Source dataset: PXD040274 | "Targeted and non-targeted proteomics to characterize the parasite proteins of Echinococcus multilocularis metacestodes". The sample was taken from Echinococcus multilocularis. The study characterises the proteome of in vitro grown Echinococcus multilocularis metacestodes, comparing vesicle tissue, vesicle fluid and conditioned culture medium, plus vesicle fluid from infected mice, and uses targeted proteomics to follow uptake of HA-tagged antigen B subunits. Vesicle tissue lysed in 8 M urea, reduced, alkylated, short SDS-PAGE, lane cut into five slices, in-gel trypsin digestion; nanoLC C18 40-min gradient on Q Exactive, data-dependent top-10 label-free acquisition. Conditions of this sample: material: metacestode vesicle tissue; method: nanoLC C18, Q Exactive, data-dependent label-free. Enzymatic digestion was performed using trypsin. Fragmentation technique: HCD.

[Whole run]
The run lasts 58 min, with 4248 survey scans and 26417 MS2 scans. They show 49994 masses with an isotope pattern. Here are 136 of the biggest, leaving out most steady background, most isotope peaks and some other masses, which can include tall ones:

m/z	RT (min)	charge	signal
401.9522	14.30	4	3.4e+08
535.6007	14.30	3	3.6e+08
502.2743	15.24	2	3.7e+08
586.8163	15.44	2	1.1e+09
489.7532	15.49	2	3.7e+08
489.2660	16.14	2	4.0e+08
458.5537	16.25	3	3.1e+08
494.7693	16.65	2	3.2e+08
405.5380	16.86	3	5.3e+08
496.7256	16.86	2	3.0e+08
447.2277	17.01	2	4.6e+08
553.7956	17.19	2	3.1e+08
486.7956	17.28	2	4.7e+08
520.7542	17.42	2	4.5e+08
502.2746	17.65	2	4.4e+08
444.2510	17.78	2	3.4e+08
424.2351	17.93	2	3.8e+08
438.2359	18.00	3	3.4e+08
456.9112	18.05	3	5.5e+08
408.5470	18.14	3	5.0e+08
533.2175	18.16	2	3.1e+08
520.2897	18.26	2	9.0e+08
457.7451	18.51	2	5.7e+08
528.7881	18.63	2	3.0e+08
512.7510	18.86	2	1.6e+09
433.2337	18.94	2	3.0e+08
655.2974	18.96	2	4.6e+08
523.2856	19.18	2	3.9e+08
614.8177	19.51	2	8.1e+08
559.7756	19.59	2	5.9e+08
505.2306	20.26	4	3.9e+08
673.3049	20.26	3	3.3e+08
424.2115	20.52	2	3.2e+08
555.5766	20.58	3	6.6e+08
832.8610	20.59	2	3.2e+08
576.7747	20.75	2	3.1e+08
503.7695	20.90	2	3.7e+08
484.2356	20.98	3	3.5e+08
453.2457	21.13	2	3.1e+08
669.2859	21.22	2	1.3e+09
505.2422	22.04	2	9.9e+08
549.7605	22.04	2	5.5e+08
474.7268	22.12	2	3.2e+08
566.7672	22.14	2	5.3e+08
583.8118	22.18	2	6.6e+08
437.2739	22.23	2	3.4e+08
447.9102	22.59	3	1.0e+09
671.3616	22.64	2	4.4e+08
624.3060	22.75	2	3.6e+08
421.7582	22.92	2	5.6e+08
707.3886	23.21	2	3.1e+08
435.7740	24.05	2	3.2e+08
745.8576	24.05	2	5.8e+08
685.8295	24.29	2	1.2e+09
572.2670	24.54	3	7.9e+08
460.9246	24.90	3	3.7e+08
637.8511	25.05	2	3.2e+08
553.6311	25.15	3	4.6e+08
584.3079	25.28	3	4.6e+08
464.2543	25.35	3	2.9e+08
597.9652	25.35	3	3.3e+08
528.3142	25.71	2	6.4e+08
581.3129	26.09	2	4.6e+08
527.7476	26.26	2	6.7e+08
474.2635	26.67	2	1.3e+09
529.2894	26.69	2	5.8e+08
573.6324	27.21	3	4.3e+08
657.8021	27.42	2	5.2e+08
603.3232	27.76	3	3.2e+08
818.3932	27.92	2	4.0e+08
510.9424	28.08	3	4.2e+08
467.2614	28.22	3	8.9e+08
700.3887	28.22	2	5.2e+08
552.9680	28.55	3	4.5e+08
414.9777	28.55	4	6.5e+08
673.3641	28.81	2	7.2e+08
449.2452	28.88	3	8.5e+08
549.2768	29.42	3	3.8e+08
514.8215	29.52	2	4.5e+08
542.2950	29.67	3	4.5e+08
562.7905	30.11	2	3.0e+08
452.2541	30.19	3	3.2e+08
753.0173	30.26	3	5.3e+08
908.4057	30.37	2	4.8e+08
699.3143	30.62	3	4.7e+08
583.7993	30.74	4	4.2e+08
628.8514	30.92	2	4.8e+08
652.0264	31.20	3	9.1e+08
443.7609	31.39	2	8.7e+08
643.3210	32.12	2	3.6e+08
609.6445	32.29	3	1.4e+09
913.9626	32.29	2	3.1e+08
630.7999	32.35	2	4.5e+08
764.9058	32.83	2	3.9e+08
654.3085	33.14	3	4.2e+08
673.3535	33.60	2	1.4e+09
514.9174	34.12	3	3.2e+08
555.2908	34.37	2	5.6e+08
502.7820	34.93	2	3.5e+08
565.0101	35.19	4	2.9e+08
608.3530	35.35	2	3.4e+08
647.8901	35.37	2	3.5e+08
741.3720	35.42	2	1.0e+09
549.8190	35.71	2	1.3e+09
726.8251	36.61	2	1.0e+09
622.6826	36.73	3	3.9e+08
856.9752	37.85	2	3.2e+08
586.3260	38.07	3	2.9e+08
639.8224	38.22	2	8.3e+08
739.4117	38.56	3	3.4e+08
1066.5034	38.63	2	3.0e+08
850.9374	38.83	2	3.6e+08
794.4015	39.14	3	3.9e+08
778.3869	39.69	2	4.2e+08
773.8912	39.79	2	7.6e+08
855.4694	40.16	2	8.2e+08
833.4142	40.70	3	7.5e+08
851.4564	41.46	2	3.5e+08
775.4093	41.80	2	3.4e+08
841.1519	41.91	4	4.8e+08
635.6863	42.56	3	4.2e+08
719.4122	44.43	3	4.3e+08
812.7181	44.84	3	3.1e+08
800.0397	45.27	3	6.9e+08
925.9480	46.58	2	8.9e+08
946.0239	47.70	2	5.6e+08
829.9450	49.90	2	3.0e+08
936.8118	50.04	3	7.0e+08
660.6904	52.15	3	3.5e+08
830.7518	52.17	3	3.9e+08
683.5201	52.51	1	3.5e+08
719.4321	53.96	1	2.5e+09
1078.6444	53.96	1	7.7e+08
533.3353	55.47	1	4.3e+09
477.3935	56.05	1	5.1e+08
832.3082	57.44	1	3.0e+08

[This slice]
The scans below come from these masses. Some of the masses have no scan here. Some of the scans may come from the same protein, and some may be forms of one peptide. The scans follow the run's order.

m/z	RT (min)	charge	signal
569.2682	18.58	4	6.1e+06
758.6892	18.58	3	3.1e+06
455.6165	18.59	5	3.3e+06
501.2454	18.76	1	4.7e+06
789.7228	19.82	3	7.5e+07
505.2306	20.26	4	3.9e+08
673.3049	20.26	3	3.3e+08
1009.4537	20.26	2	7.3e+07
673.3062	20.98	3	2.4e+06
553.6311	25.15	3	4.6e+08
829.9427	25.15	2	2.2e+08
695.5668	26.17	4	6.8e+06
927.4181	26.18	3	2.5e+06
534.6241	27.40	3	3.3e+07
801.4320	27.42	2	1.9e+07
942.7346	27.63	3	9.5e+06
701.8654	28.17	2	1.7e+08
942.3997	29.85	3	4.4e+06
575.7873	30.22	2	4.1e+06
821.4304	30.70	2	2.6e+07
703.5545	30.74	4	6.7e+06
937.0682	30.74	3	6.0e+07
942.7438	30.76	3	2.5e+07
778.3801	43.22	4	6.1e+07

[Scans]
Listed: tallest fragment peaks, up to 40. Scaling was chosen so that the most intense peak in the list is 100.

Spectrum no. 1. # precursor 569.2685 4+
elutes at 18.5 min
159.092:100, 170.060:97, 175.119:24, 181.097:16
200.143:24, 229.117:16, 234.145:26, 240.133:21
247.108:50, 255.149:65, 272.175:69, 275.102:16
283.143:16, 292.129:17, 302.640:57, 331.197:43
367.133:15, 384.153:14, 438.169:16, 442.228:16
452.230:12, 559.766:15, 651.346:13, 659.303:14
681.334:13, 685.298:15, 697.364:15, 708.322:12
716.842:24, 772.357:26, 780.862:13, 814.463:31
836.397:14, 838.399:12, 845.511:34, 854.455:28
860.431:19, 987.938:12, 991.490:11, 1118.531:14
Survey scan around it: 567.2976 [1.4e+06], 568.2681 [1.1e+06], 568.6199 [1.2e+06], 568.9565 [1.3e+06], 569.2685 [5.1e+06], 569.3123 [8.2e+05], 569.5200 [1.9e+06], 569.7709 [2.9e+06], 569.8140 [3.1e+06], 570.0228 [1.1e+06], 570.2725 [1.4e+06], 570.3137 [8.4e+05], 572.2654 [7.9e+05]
Interpretation: WLDGNQQADKEEYEHRQK
Conf.: 90%
Peak labels: 159.092 = immonium W, 272.175 = a2, 772.357 = y12-NH3^2, 716.842 = y11^2, 860.431 = y6, 697.364 = y5, 559.766 = y8^2, 836.397 = y13-NH3^2, 1118.531 = y8, 681.334 = y10^2, 780.862 = y12^2, 987.938 = y16^2, 708.322 = y11-NH3^2

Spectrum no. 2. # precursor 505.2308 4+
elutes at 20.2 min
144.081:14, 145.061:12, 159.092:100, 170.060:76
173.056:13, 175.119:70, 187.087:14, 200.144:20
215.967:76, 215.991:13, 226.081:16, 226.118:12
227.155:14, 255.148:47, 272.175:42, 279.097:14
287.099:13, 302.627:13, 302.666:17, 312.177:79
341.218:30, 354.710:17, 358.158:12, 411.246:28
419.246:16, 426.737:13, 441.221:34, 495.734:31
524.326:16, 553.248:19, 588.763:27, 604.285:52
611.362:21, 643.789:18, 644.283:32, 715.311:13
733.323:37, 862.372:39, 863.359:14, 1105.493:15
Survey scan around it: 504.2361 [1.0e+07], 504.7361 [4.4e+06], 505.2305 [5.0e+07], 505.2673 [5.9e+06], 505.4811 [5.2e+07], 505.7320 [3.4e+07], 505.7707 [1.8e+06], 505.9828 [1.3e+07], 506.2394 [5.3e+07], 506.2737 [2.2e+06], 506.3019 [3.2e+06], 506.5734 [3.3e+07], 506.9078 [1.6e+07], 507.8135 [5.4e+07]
Relative to scan 1, this peptide measures about 256.15 Da lighter. Moved by the same mass, divided by the ion's charge: scan 1's y5 to 441.221 (y3 here), y6 to 604.285 (y4 here), y8 to 862.372 (y6 here), y10^2 to 553.248 (y8^2 here), y11^2 to 588.763 (y9^2 here).
Interpretation: WLDGNQQADKEEYEHR
Conf.: 99%
Peak labels: 159.092 = immonium W, 312.177 = y2, 175.119 = y1, 604.285 = y4, 272.175 = a2, 862.372 = y6, 733.323 = y5, 441.221 = y3, 644.283 = y10-NH3^2, 495.734 = y7^2, 588.763 = y9^2, 553.248 = y8^2, 643.789 = y10-H2O^2, 1105.493 = y8, 287.099 = internal DGN, 173.056 = internal DG, 715.311 = y5-H2O, 145.061 = internal DG-CO, 358.158 = y5-H2O^2

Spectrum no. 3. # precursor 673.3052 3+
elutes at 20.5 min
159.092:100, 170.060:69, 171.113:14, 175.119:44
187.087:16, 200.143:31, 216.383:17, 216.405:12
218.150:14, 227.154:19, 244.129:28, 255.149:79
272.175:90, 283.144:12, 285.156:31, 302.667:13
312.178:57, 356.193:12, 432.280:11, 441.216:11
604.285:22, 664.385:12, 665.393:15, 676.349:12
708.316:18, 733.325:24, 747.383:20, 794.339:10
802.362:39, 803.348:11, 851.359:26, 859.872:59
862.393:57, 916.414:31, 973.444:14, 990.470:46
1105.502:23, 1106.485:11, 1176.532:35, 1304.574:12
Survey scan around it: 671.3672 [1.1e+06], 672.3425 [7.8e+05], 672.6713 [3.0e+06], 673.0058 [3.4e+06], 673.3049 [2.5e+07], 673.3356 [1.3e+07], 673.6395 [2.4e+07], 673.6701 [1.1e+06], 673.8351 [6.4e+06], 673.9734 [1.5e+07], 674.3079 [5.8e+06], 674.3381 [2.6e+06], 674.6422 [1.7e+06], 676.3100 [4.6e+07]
Same neutral mass as scan 2, at another charge and at about the same time. Recurring here: that scan's y1, y2, y3, y4, y5 and y8.
Interpretation: WLDGNQQADKEEYEHR
Conf.: 99%
Peak labels: 159.092 = immonium W, 272.175 = a2, 859.872 = y14^2, 312.178 = y2, 990.470 = y7, 175.119 = y1, 802.362 = y13^2, 1176.532 = y9, 916.414 = y15^2, 244.129 = internal DK, 851.359 = y14-NH3^2, 733.325 = y5, 1105.502 = y8, 604.285 = y4, 708.316 = y11-NH3^2, 973.444 = y7-NH3, 1304.574 = y10, 441.216 = y3

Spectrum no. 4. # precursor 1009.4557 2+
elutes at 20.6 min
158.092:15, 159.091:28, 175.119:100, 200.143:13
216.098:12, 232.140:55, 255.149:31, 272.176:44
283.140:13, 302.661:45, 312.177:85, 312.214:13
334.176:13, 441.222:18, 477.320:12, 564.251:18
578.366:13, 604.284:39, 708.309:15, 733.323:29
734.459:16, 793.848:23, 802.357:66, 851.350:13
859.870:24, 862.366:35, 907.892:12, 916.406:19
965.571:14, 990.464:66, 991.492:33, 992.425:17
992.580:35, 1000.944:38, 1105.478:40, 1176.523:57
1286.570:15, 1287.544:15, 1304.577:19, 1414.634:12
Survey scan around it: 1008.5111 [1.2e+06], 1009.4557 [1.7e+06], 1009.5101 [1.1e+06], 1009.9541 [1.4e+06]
The same neutral mass as scan 2, in a different charge state and at about the same time. The peaks in common include scan 2's y1, y2, y3, y4, y5, y6 and y8.
Interpretation: WLDGNQQADKEEYEHR
Conf.: 99%
Peak labels: 175.119 = y1, 312.177 = y2, 990.464 = y7, 802.357 = y13^2, 1176.523 = y9, 272.176 = a2, 1105.478 = y8, 604.284 = y4, 1000.944 = parent-NH3^2, 862.366 = y6, 733.323 = y5, 159.091 = immonium W, 859.870 = y14^2, 793.848 = y13-NH3^2, 916.406 = y15^2, 1304.577 = y10, 441.222 = y3, 158.092 = y1-NH3, 1286.570 = y10-H2O, 1287.544 = y10-NH3, 708.309 = y11-NH3^2, 851.350 = y14-NH3^2, 907.892 = y15-NH3^2, 1414.634 = b12

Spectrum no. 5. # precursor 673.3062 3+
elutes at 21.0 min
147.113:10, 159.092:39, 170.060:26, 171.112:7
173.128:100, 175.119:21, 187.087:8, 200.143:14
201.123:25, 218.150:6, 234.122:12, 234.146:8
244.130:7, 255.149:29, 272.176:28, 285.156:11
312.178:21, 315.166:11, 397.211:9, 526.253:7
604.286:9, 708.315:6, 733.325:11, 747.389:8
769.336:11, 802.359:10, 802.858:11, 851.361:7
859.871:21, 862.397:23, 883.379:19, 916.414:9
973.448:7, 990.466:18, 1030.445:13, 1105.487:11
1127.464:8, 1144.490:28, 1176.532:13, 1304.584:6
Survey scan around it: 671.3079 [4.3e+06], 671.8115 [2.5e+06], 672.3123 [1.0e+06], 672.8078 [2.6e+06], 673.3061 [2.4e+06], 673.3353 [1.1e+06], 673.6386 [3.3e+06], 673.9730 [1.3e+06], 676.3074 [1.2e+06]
Same neutral mass as scan 4, at another charge and at about the same time. The peaks in common include scan 4's y5, y7, y8, y9, y10, y13^2, y14^2 and y15^2.
Interpretation: WLDGNQQADKEEYEHR
Conf.: 99%
Peak labels: 159.092 = immonium W, 272.176 = a2, 175.119 = y1, 859.871 = y14^2, 312.178 = y2, 990.466 = y7, 1176.532 = y9, 802.858 = y13^2 M+1, 733.325 = y5, 1105.487 = y8, 315.166 = internal ADK, 802.359 = y13^2, 604.286 = y4, 916.414 = y15^2, 851.361 = y14-NH3^2, 1304.584 = y10, 708.315 = y11-NH3^2

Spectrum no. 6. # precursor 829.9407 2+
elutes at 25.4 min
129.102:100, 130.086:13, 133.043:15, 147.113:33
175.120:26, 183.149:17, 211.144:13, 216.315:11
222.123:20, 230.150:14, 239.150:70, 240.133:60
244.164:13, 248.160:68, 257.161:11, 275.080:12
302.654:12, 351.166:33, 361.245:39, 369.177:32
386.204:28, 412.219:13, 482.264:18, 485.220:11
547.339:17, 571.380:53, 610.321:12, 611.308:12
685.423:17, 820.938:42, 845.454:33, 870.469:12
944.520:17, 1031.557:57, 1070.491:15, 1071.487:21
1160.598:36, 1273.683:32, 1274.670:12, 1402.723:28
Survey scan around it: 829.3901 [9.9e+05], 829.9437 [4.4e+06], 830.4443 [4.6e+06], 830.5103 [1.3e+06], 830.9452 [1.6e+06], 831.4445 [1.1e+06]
Interpretation: QKELESVC(+57.02)NPIITK
Conf.: 99%
Peak labels: 129.102 = y1-H2O, 239.150 = b2-H2O, 248.160 = y2, 240.133 = b2-NH3, 1031.557 = y9, 571.380 = y5, 820.938 = parent-H2O^2, 361.245 = y3, 1160.598 = y10, 845.454 = y7, 147.113 = y1, 369.177 = b3-NH3, 1273.683 = y11, 1402.723 = y12, 386.204 = b3, 482.264 = b4-NH3, 944.520 = y8, 685.423 = y6, 183.149 = internal PI-CO, 1070.491 = b9-H2O, 133.043 = immonium C(cam), 230.150 = y2-H2O, 130.086 = y1-NH3, 211.144 = internal PI, 611.308 = b5-NH3, 610.321 = b5-H2O, 275.080 = internal C(+57.02)N, 485.220 = internal C(+57.02)NPI, 257.161 = b2

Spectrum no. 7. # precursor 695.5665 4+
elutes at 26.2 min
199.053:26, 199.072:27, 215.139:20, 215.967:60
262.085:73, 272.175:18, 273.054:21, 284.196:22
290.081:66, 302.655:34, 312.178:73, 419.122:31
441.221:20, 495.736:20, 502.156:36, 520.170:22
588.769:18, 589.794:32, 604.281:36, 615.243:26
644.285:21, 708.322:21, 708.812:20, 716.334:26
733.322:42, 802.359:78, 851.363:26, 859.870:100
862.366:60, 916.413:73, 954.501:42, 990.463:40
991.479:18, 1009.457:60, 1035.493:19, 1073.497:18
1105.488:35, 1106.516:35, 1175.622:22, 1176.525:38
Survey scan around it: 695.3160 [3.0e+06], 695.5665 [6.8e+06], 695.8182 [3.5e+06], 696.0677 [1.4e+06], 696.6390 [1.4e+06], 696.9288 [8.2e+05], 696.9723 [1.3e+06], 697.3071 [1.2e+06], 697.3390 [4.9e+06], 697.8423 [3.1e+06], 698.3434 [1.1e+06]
Interpretation: C(+57.02)EETIKWLDGNQQADKEEYEHR via the M+1 peak
Conf.: 99%
Peak labels: 859.870 = y14^2, 802.359 = y13^2, 916.413 = y15^2, 262.085 = a2, 312.178 = y2, 290.081 = b2, 1009.457 = y16^2, 862.366 = y6, 733.322 = y5, 990.463 = y7, 1176.525 = y9, 604.281 = y4, 502.156 = b4-H2O, 1105.488 = y8, 419.122 = b3, 851.363 = y14-NH3^2, 615.243 = b5-H2O, 520.170 = b4, 644.285 = y10-NH3^2, 495.736 = y7^2, 215.139 = internal TI, 441.221 = y3, 1073.497 = y17^2, 588.769 = y9^2

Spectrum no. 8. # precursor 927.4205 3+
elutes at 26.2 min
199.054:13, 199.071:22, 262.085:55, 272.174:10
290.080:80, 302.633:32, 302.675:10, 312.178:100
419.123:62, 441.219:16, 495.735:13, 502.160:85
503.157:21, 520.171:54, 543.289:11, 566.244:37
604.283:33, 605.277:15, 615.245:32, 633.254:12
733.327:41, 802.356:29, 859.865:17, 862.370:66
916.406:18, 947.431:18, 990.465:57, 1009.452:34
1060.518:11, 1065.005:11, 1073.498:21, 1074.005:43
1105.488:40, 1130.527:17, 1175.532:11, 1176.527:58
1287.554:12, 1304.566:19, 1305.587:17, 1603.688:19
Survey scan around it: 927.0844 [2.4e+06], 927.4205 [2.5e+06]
Interpretation: C(+57.02)EETIKWLDGNQQADKEEYEHR via the M+2 peak
Conf.: 99%
Peak labels: 312.178 = y2, 502.160 = b4-H2O, 290.080 = b2, 862.370 = y6, 419.123 = b3, 1176.527 = y9, 990.465 = y7, 262.085 = a2, 520.171 = b4, 1074.005 = y17^2 M+1, 733.327 = y5, 1105.488 = y8, 1009.452 = y16^2, 604.283 = y4, 615.245 = b5-H2O, 802.356 = y13^2, 1073.498 = y17^2, 1603.688 = y13, 916.406 = y15^2, 947.431 = b7, 859.865 = y14^2, 441.219 = y3, 495.735 = y7^2, 1287.554 = y10-NH3, 633.254 = b5, 1060.518 = b8, 1175.532 = b9, 543.289 = internal KWLD

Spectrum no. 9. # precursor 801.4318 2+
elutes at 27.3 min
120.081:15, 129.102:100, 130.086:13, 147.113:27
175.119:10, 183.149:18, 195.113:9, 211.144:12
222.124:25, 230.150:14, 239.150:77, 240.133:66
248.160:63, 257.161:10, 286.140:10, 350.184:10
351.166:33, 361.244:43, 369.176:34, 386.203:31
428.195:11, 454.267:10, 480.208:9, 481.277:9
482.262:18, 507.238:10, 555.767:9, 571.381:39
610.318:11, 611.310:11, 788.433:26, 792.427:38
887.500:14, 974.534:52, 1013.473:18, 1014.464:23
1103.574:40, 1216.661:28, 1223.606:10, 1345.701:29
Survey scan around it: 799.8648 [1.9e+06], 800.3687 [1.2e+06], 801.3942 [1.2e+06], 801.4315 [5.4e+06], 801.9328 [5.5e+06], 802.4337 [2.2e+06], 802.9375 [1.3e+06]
Compared with scan 6, this peptide measures about 57.02 Da lighter. Shared peaks include scan 6's b2, b3, y1, y2, y3 and y5. Moved by the same mass: that scan's y7 to 788.433, y8 to 887.500, y9 to 974.534, y10 to 1103.574, y11 to 1216.661.
Interpretation: QKELESVCNPIITK
Conf.: 99%
Peak labels: 129.102 = y1-H2O, 239.150 = b2-H2O, 240.133 = b2-NH3, 248.160 = y2, 974.534 = y9, 361.244 = y3, 1103.574 = y10, 571.381 = y5, 792.427 = parent-H2O^2, 369.176 = b3-NH3, 386.203 = b3, 1345.701 = y12, 1216.661 = y11, 147.113 = y1, 788.433 = y7, 1014.464 = b9-NH3, 183.149 = internal PI-CO, 482.262 = b4-NH3, 1013.473 = b9-H2O, 887.500 = y8, 230.150 = y2-H2O, 130.086 = y1-NH3, 211.144 = internal PI, 610.318 = b5-H2O, 428.195 = internal CNPI, 257.161 = b2, 1223.606 = b11-H2O, 507.238 = b9-H2O^2, 555.767 = b10-H2O^2, 481.277 = b4-H2O

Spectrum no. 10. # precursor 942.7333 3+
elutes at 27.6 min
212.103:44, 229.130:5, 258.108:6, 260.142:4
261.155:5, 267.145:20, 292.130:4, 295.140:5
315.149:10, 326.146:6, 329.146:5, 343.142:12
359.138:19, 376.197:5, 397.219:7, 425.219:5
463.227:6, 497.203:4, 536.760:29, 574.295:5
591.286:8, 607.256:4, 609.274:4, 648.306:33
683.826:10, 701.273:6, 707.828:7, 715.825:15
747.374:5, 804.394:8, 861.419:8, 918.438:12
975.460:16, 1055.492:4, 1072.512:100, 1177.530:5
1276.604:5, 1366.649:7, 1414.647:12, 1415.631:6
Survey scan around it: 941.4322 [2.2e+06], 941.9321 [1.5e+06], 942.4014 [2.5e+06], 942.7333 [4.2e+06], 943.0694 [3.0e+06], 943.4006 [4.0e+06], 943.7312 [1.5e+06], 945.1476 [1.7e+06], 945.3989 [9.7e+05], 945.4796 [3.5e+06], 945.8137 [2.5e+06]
Interpretation: MYQEAGGAGGM(+15.99)PGGMPGGMPGGGGVGGASSGGR via the M+1 peak
Conf.: 40%
Competing matches: MYQEAGGAGGMPGGM(+15.99)PGGMPGGGGVGGASSGGR via the M+1 peak (prob. 30%); M(+15.99)YQEAGGAGGMPGGMPGGMPGGGGVGGASSGGR via the M+1 peak (prob. 15%)
Same sequence; the site is what is uncertain.
Peak labels (best match): 1072.512 = y14, 212.103 = internal PGG, 648.306 = y8, 536.760 = y14^2, 359.138 = internal GGM(+15.99)P, 975.460 = y13, 918.438 = y12, 343.142 = internal PGGM, 1414.647 = y18, 861.419 = y11, 804.394 = y10, 591.286 = y7, 707.828 = y18^2, 326.146 = internal PGGGG, 463.227 = y5, 258.108 = internal QE, 329.146 = internal QEA, 747.374 = y9, 376.197 = y4, 292.130 = internal YQ, 1055.492 = y14-NH3

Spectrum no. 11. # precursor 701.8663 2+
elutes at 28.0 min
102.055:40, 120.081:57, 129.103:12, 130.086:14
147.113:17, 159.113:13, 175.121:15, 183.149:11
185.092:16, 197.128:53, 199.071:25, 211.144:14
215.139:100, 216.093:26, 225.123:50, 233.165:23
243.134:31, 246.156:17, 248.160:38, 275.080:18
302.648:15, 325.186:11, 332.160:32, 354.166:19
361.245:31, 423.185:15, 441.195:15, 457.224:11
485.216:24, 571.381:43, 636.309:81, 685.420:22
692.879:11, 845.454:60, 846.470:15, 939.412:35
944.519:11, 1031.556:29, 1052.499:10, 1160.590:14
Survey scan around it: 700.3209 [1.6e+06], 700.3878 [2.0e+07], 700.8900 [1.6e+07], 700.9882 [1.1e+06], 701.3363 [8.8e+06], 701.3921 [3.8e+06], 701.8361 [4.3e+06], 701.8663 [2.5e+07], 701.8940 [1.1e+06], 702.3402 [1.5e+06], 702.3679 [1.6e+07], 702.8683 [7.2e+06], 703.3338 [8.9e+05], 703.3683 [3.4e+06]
Against scan 9, the neutral mass is about 199.13 Da lighter. The peaks in common include that scan's y1, y2, y3 and y5.
Interpretation: ELESVC(+57.02)NPIITK
Conf.: 99%
Peak labels: 215.139 = a2, 845.454 = y7, 225.123 = b2-H2O, 571.381 = y5, 102.055 = a1, 248.160 = y2, 243.134 = b2, 361.245 = y3, 1031.556 = y9, 485.216 = internal C(+57.02)NPI, 685.420 = y6, 354.166 = b3-H2O, 275.080 = internal C(+57.02)N, 147.113 = y1, 441.195 = b4-H2O, 211.144 = internal PI, 130.086 = y1-NH3, 1160.590 = y10, 129.103 = y1-H2O, 183.149 = internal PI-CO, 325.186 = internal NPI, 944.519 = y8

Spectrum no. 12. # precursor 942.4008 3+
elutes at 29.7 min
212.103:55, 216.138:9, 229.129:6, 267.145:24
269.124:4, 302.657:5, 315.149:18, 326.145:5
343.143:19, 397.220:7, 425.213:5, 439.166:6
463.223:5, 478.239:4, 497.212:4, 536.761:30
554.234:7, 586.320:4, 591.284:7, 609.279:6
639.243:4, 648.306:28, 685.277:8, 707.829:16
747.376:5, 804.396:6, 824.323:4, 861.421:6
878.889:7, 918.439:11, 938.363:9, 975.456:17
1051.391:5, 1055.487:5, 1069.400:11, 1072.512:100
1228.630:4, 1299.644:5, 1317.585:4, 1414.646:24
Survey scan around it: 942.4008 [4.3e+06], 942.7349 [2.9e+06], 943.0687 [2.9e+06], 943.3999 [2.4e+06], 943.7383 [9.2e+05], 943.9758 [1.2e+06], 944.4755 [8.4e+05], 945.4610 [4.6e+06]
Interpretation: M(+15.99)YQEAGGAGGMPGGMPGGMPGGGGVGGASSGGR
Conf.: 99%
Peak labels: 1072.512 = y14, 212.103 = internal PGG, 536.761 = y14^2, 648.306 = y8, 1414.646 = y18, 343.143 = internal GGMP, 975.456 = y13, 707.829 = y18^2, 918.439 = y12, 1069.400 = b11, 938.363 = b10, 878.889 = y22^2, 591.284 = y7, 439.166 = b3, 861.421 = y11, 804.396 = y10, 326.145 = internal PGGGG, 747.376 = y9, 425.213 = internal PGGGGV, 1055.487 = y14-NH3, 463.223 = y5, 1051.391 = b11-H2O, 824.323 = b8, 1317.585 = y17, 639.243 = b5, 269.124 = internal PGGG

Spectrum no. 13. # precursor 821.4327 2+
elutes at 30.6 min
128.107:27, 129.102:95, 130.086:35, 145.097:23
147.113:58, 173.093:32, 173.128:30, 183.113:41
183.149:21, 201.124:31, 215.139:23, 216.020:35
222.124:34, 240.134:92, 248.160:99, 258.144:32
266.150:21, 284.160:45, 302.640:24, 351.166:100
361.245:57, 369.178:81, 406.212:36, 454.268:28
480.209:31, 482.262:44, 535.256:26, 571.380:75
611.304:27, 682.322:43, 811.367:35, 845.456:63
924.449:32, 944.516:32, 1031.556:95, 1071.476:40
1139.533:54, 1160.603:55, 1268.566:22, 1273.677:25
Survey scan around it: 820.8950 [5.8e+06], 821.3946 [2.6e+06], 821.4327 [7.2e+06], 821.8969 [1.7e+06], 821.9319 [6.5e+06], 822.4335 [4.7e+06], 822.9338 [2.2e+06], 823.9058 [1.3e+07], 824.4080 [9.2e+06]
Against scan 6, the neutral mass is about 17.02 Da lighter. The peaks in common include scan 6's y2, y3, y5, y7, y8, y9, y10 and y11.
Interpretation: (-17.03)-QKELESVC(+57.02)NPIITK
Conf.: 99%
Peak labels: 351.166 = b3-H2O, 248.160 = y2, 1031.556 = y9, 129.102 = y1-H2O, 240.134 = b2, 369.178 = b3, 571.380 = y5, 845.456 = y7, 147.113 = y1, 361.245 = y3, 1160.603 = y10, 482.262 = b4, 1071.476 = b9, 130.086 = y1-NH3, 222.124 = b2-H2O, 258.144 = internal KE, 944.516 = y8, 454.268 = a4, 611.304 = b5, 1273.677 = y11, 215.139 = internal IT
Probable co-eluting peptide: VTTAESQLEFEMQK, charge 2, m/z 820.89; its peaks: 201.124 = b2, 406.212 = y3, 535.256 = y4, 682.322 = y5, 811.367 = y6, 924.449 = y7, 1139.533 = y9

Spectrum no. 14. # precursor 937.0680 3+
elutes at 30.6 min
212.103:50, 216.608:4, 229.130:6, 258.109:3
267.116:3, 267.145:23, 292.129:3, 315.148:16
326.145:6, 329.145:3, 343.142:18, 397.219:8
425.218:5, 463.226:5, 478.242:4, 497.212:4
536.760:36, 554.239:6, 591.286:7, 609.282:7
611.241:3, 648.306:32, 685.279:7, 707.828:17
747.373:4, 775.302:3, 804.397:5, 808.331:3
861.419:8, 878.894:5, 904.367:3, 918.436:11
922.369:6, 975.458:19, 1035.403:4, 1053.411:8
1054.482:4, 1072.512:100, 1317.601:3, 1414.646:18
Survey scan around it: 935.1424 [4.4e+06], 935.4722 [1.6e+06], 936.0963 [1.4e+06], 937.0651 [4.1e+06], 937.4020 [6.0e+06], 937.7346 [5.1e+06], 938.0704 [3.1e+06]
Against scan 12, the neutral mass is about 16.00 Da lighter. Shared peaks include scan 12's y12, y13, y14, y14^2, y17, y18, y18^2 and y22^2. Moved by the same mass: that scan's b8 to 808.331, b10 to 922.369, b11 to 1053.411.
Interpretation: MYQEAGGAGGMPGGMPGGMPGGGGVGGASSGGR
Conf.: 90%
Peak labels: 1072.512 = y14, 212.103 = internal PGG, 536.760 = y14^2, 648.306 = y8, 975.458 = y13, 343.142 = internal GGMP, 1414.646 = y18, 707.828 = y18^2, 918.436 = y12, 861.419 = y11, 1053.411 = b11, 591.286 = y7, 922.369 = b10, 326.145 = internal PGGGG, 463.226 = y5, 804.397 = y10, 878.894 = y22^2, 1035.403 = b11-H2O, 747.373 = y9, 1317.601 = y17, 904.367 = b10-H2O, 258.109 = internal QE, 808.331 = b8, 329.145 = internal QEA, 267.116 = a2, 292.129 = internal YQ

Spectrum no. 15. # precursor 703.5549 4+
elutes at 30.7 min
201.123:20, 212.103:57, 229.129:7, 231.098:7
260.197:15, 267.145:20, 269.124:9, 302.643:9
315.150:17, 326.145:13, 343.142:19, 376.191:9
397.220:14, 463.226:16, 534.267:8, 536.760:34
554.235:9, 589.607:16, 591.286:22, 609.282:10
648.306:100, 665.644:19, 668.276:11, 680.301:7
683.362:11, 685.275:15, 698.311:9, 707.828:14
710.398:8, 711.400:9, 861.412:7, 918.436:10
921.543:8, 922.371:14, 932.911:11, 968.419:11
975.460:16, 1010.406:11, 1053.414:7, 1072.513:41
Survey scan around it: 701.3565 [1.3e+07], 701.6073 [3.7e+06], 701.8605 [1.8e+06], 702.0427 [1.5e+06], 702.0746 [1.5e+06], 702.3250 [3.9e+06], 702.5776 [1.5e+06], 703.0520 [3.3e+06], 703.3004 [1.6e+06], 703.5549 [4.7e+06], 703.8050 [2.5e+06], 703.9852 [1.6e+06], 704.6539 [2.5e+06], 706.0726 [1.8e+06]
Interpretation: MYQEAGGAGGMPGGMPGGMPGGGGVGGASSGGR via the M+2 peak
Conf.: 90%
Peak labels: 648.306 = y8, 212.103 = internal PGG, 1072.513 = y14, 536.760 = y14^2, 591.286 = y7, 343.142 = internal GGMP, 463.226 = y5, 975.460 = y13, 922.371 = b10, 707.828 = y18^2, 326.145 = internal PGGGG, 918.436 = y12, 269.124 = internal PGGG, 376.191 = y4, 534.267 = y6, 1053.414 = b11, 861.412 = y11

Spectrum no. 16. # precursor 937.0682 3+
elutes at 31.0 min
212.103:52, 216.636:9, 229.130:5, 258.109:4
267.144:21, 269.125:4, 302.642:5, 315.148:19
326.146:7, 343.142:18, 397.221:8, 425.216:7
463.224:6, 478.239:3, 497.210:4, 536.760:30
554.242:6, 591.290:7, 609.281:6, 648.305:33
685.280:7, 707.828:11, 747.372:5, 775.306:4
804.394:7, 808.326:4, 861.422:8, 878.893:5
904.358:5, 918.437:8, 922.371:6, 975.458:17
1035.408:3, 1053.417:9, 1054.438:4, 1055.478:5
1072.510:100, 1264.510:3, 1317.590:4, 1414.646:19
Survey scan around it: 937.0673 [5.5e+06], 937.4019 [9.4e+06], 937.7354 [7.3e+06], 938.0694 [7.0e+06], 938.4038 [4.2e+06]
The same precursor as scan 14 and at about the same time. Shared peaks include scan 14's y12, y13, y14, y14^2, y17, y18, y18^2 and y22^2.
Interpretation: MYQEAGGAGGMPGGMPGGMPGGGGVGGASSGGR
Conf.: 90%
Peak labels: 1072.510 = y14, 212.103 = internal PGG, 648.305 = y8, 536.760 = y14^2, 1414.646 = y18, 343.142 = internal GGMP, 975.458 = y13, 707.828 = y18^2, 1053.417 = b11, 918.437 = y12, 861.422 = y11, 326.146 = internal PGGGG, 591.290 = y7, 804.394 = y10, 425.216 = internal PGGGGV, 922.371 = b10, 463.224 = y5, 1055.478 = y14-NH3, 904.358 = b10-H2O, 747.372 = y9, 878.893 = y22^2, 1317.590 = y17, 269.125 = internal PGGG, 258.109 = internal QE, 808.326 = b8, 1264.510 = b14, 1035.408 = b11-H2O

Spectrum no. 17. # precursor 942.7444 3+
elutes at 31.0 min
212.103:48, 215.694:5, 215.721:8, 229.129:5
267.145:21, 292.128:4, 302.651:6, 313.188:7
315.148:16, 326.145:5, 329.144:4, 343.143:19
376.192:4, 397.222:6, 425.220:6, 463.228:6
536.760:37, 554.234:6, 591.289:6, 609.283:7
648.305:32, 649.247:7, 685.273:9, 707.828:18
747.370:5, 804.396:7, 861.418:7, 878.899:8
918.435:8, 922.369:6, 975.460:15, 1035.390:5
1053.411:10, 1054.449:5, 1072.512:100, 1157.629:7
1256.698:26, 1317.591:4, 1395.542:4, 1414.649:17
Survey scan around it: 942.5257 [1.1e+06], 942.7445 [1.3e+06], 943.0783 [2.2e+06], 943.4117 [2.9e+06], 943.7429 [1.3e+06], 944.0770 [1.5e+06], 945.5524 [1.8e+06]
Interpretation: MYQEAGGAGGMPGGM(+15.99)PGGMPGGGGVGGASSGGR via the M+1 peak
Conf.: 65%
Competing matches: MYQEAGGAGGM(+15.99)PGGMPGGMPGGGGVGGASSGGR via the M+1 peak (prob. 25%)
Same sequence; the site is what is uncertain.
Peak labels (best match): 1072.512 = y14, 212.103 = internal PGG, 536.760 = y14^2, 648.305 = y8, 343.143 = internal GGMP, 707.828 = y18^2, 1414.649 = y18, 975.460 = y13, 1053.411 = b11, 918.435 = y12, 804.396 = y10, 861.418 = y11, 922.369 = b10, 591.289 = y7, 463.228 = y5, 326.145 = internal PGGGG, 747.370 = y9, 1317.591 = y17, 292.128 = internal YQ, 329.144 = internal QEA, 376.192 = y4

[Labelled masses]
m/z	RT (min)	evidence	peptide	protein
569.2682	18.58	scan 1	WLDGNQQADKEEYEHRQK	Heat shock 70 kDa protein 4 (A0A068YEZ5)
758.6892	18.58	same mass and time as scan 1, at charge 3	WLDGNQQADKEEYEHRQK	Heat shock 70 kDa protein 4 (A0A068YEZ5)
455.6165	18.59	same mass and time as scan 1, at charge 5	WLDGNQQADKEEYEHRQK	Heat shock 70 kDa protein 4 (A0A068YEZ5)
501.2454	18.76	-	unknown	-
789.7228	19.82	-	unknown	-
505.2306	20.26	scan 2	WLDGNQQADKEEYEHR	Heat shock 70 kDa protein 4 (A0A068YEZ5)
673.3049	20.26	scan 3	WLDGNQQADKEEYEHR	Heat shock 70 kDa protein 4 (A0A068YEZ5)
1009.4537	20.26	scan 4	WLDGNQQADKEEYEHR	Heat shock 70 kDa protein 4 (A0A068YEZ5)
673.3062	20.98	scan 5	WLDGNQQADKEEYEHR	Heat shock 70 kDa protein 4 (A0A068YEZ5)
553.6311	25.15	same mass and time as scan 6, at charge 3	QKELESVC(+57.02)NPIITK	Heat shock 70 kDa protein 4 (A0A068YEZ5)
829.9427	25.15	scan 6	QKELESVC(+57.02)NPIITK	Heat shock 70 kDa protein 4 (A0A068YEZ5)
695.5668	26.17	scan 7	C(+57.02)EETIKWLDGNQQADKEEYEHR via the M+1 peak	Heat shock 70 kDa protein 4 (A0A068YEZ5)
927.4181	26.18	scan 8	C(+57.02)EETIKWLDGNQQADKEEYEHR via the M+2 peak	Heat shock 70 kDa protein 4 (A0A068YEZ5)
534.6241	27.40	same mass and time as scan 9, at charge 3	QKELESVCNPIITK	Heat shock 70 kDa protein 4 (A0A068YEZ5)
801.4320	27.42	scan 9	QKELESVCNPIITK	Heat shock 70 kDa protein 4 (A0A068YEZ5)
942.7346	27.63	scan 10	MYQEAGGAGGM(+15.99)PGGMPGGMPGGGGVGGASSGGR via the M+1 peak (site uncertain)	Heat shock 70 kDa protein 4 (A0A068YEZ5)
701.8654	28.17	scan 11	ELESVC(+57.02)NPIITK	Heat shock 70 kDa protein 4 (A0A068YEZ5)
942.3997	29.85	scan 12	M(+15.99)YQEAGGAGGMPGGMPGGMPGGGGVGGASSGGR	Heat shock 70 kDa protein 4 (A0A068YEZ5)
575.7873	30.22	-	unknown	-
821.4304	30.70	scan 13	(-17.03)-QKELESVC(+57.02)NPIITK	Heat shock 70 kDa protein 4 (A0A068YEZ5)
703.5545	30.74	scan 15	MYQEAGGAGGMPGGMPGGMPGGGGVGGASSGGR via the M+2 peak	Heat shock 70 kDa protein 4 (A0A068YEZ5)
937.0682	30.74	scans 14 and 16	MYQEAGGAGGMPGGMPGGMPGGGGVGGASSGGR	Heat shock 70 kDa protein 4 (A0A068YEZ5)
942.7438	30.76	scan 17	MYQEAGGAGGMPGGM(+15.99)PGGMPGGGGVGGASSGGR via the M+1 peak (site uncertain)	Heat shock 70 kDa protein 4 (A0A068YEZ5)
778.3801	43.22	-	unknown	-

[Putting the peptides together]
- Scans 1, 2, 3, 4, 5, 6, 7, 8, 9, 10, 11, 12, 13, 14, 15, 16 and 17: 6 peptides of Heat shock 70 kDa protein 4 (EmuJ_001085400, A0A068YEZ5). These scans cover residues 575-643 of its 651 residues.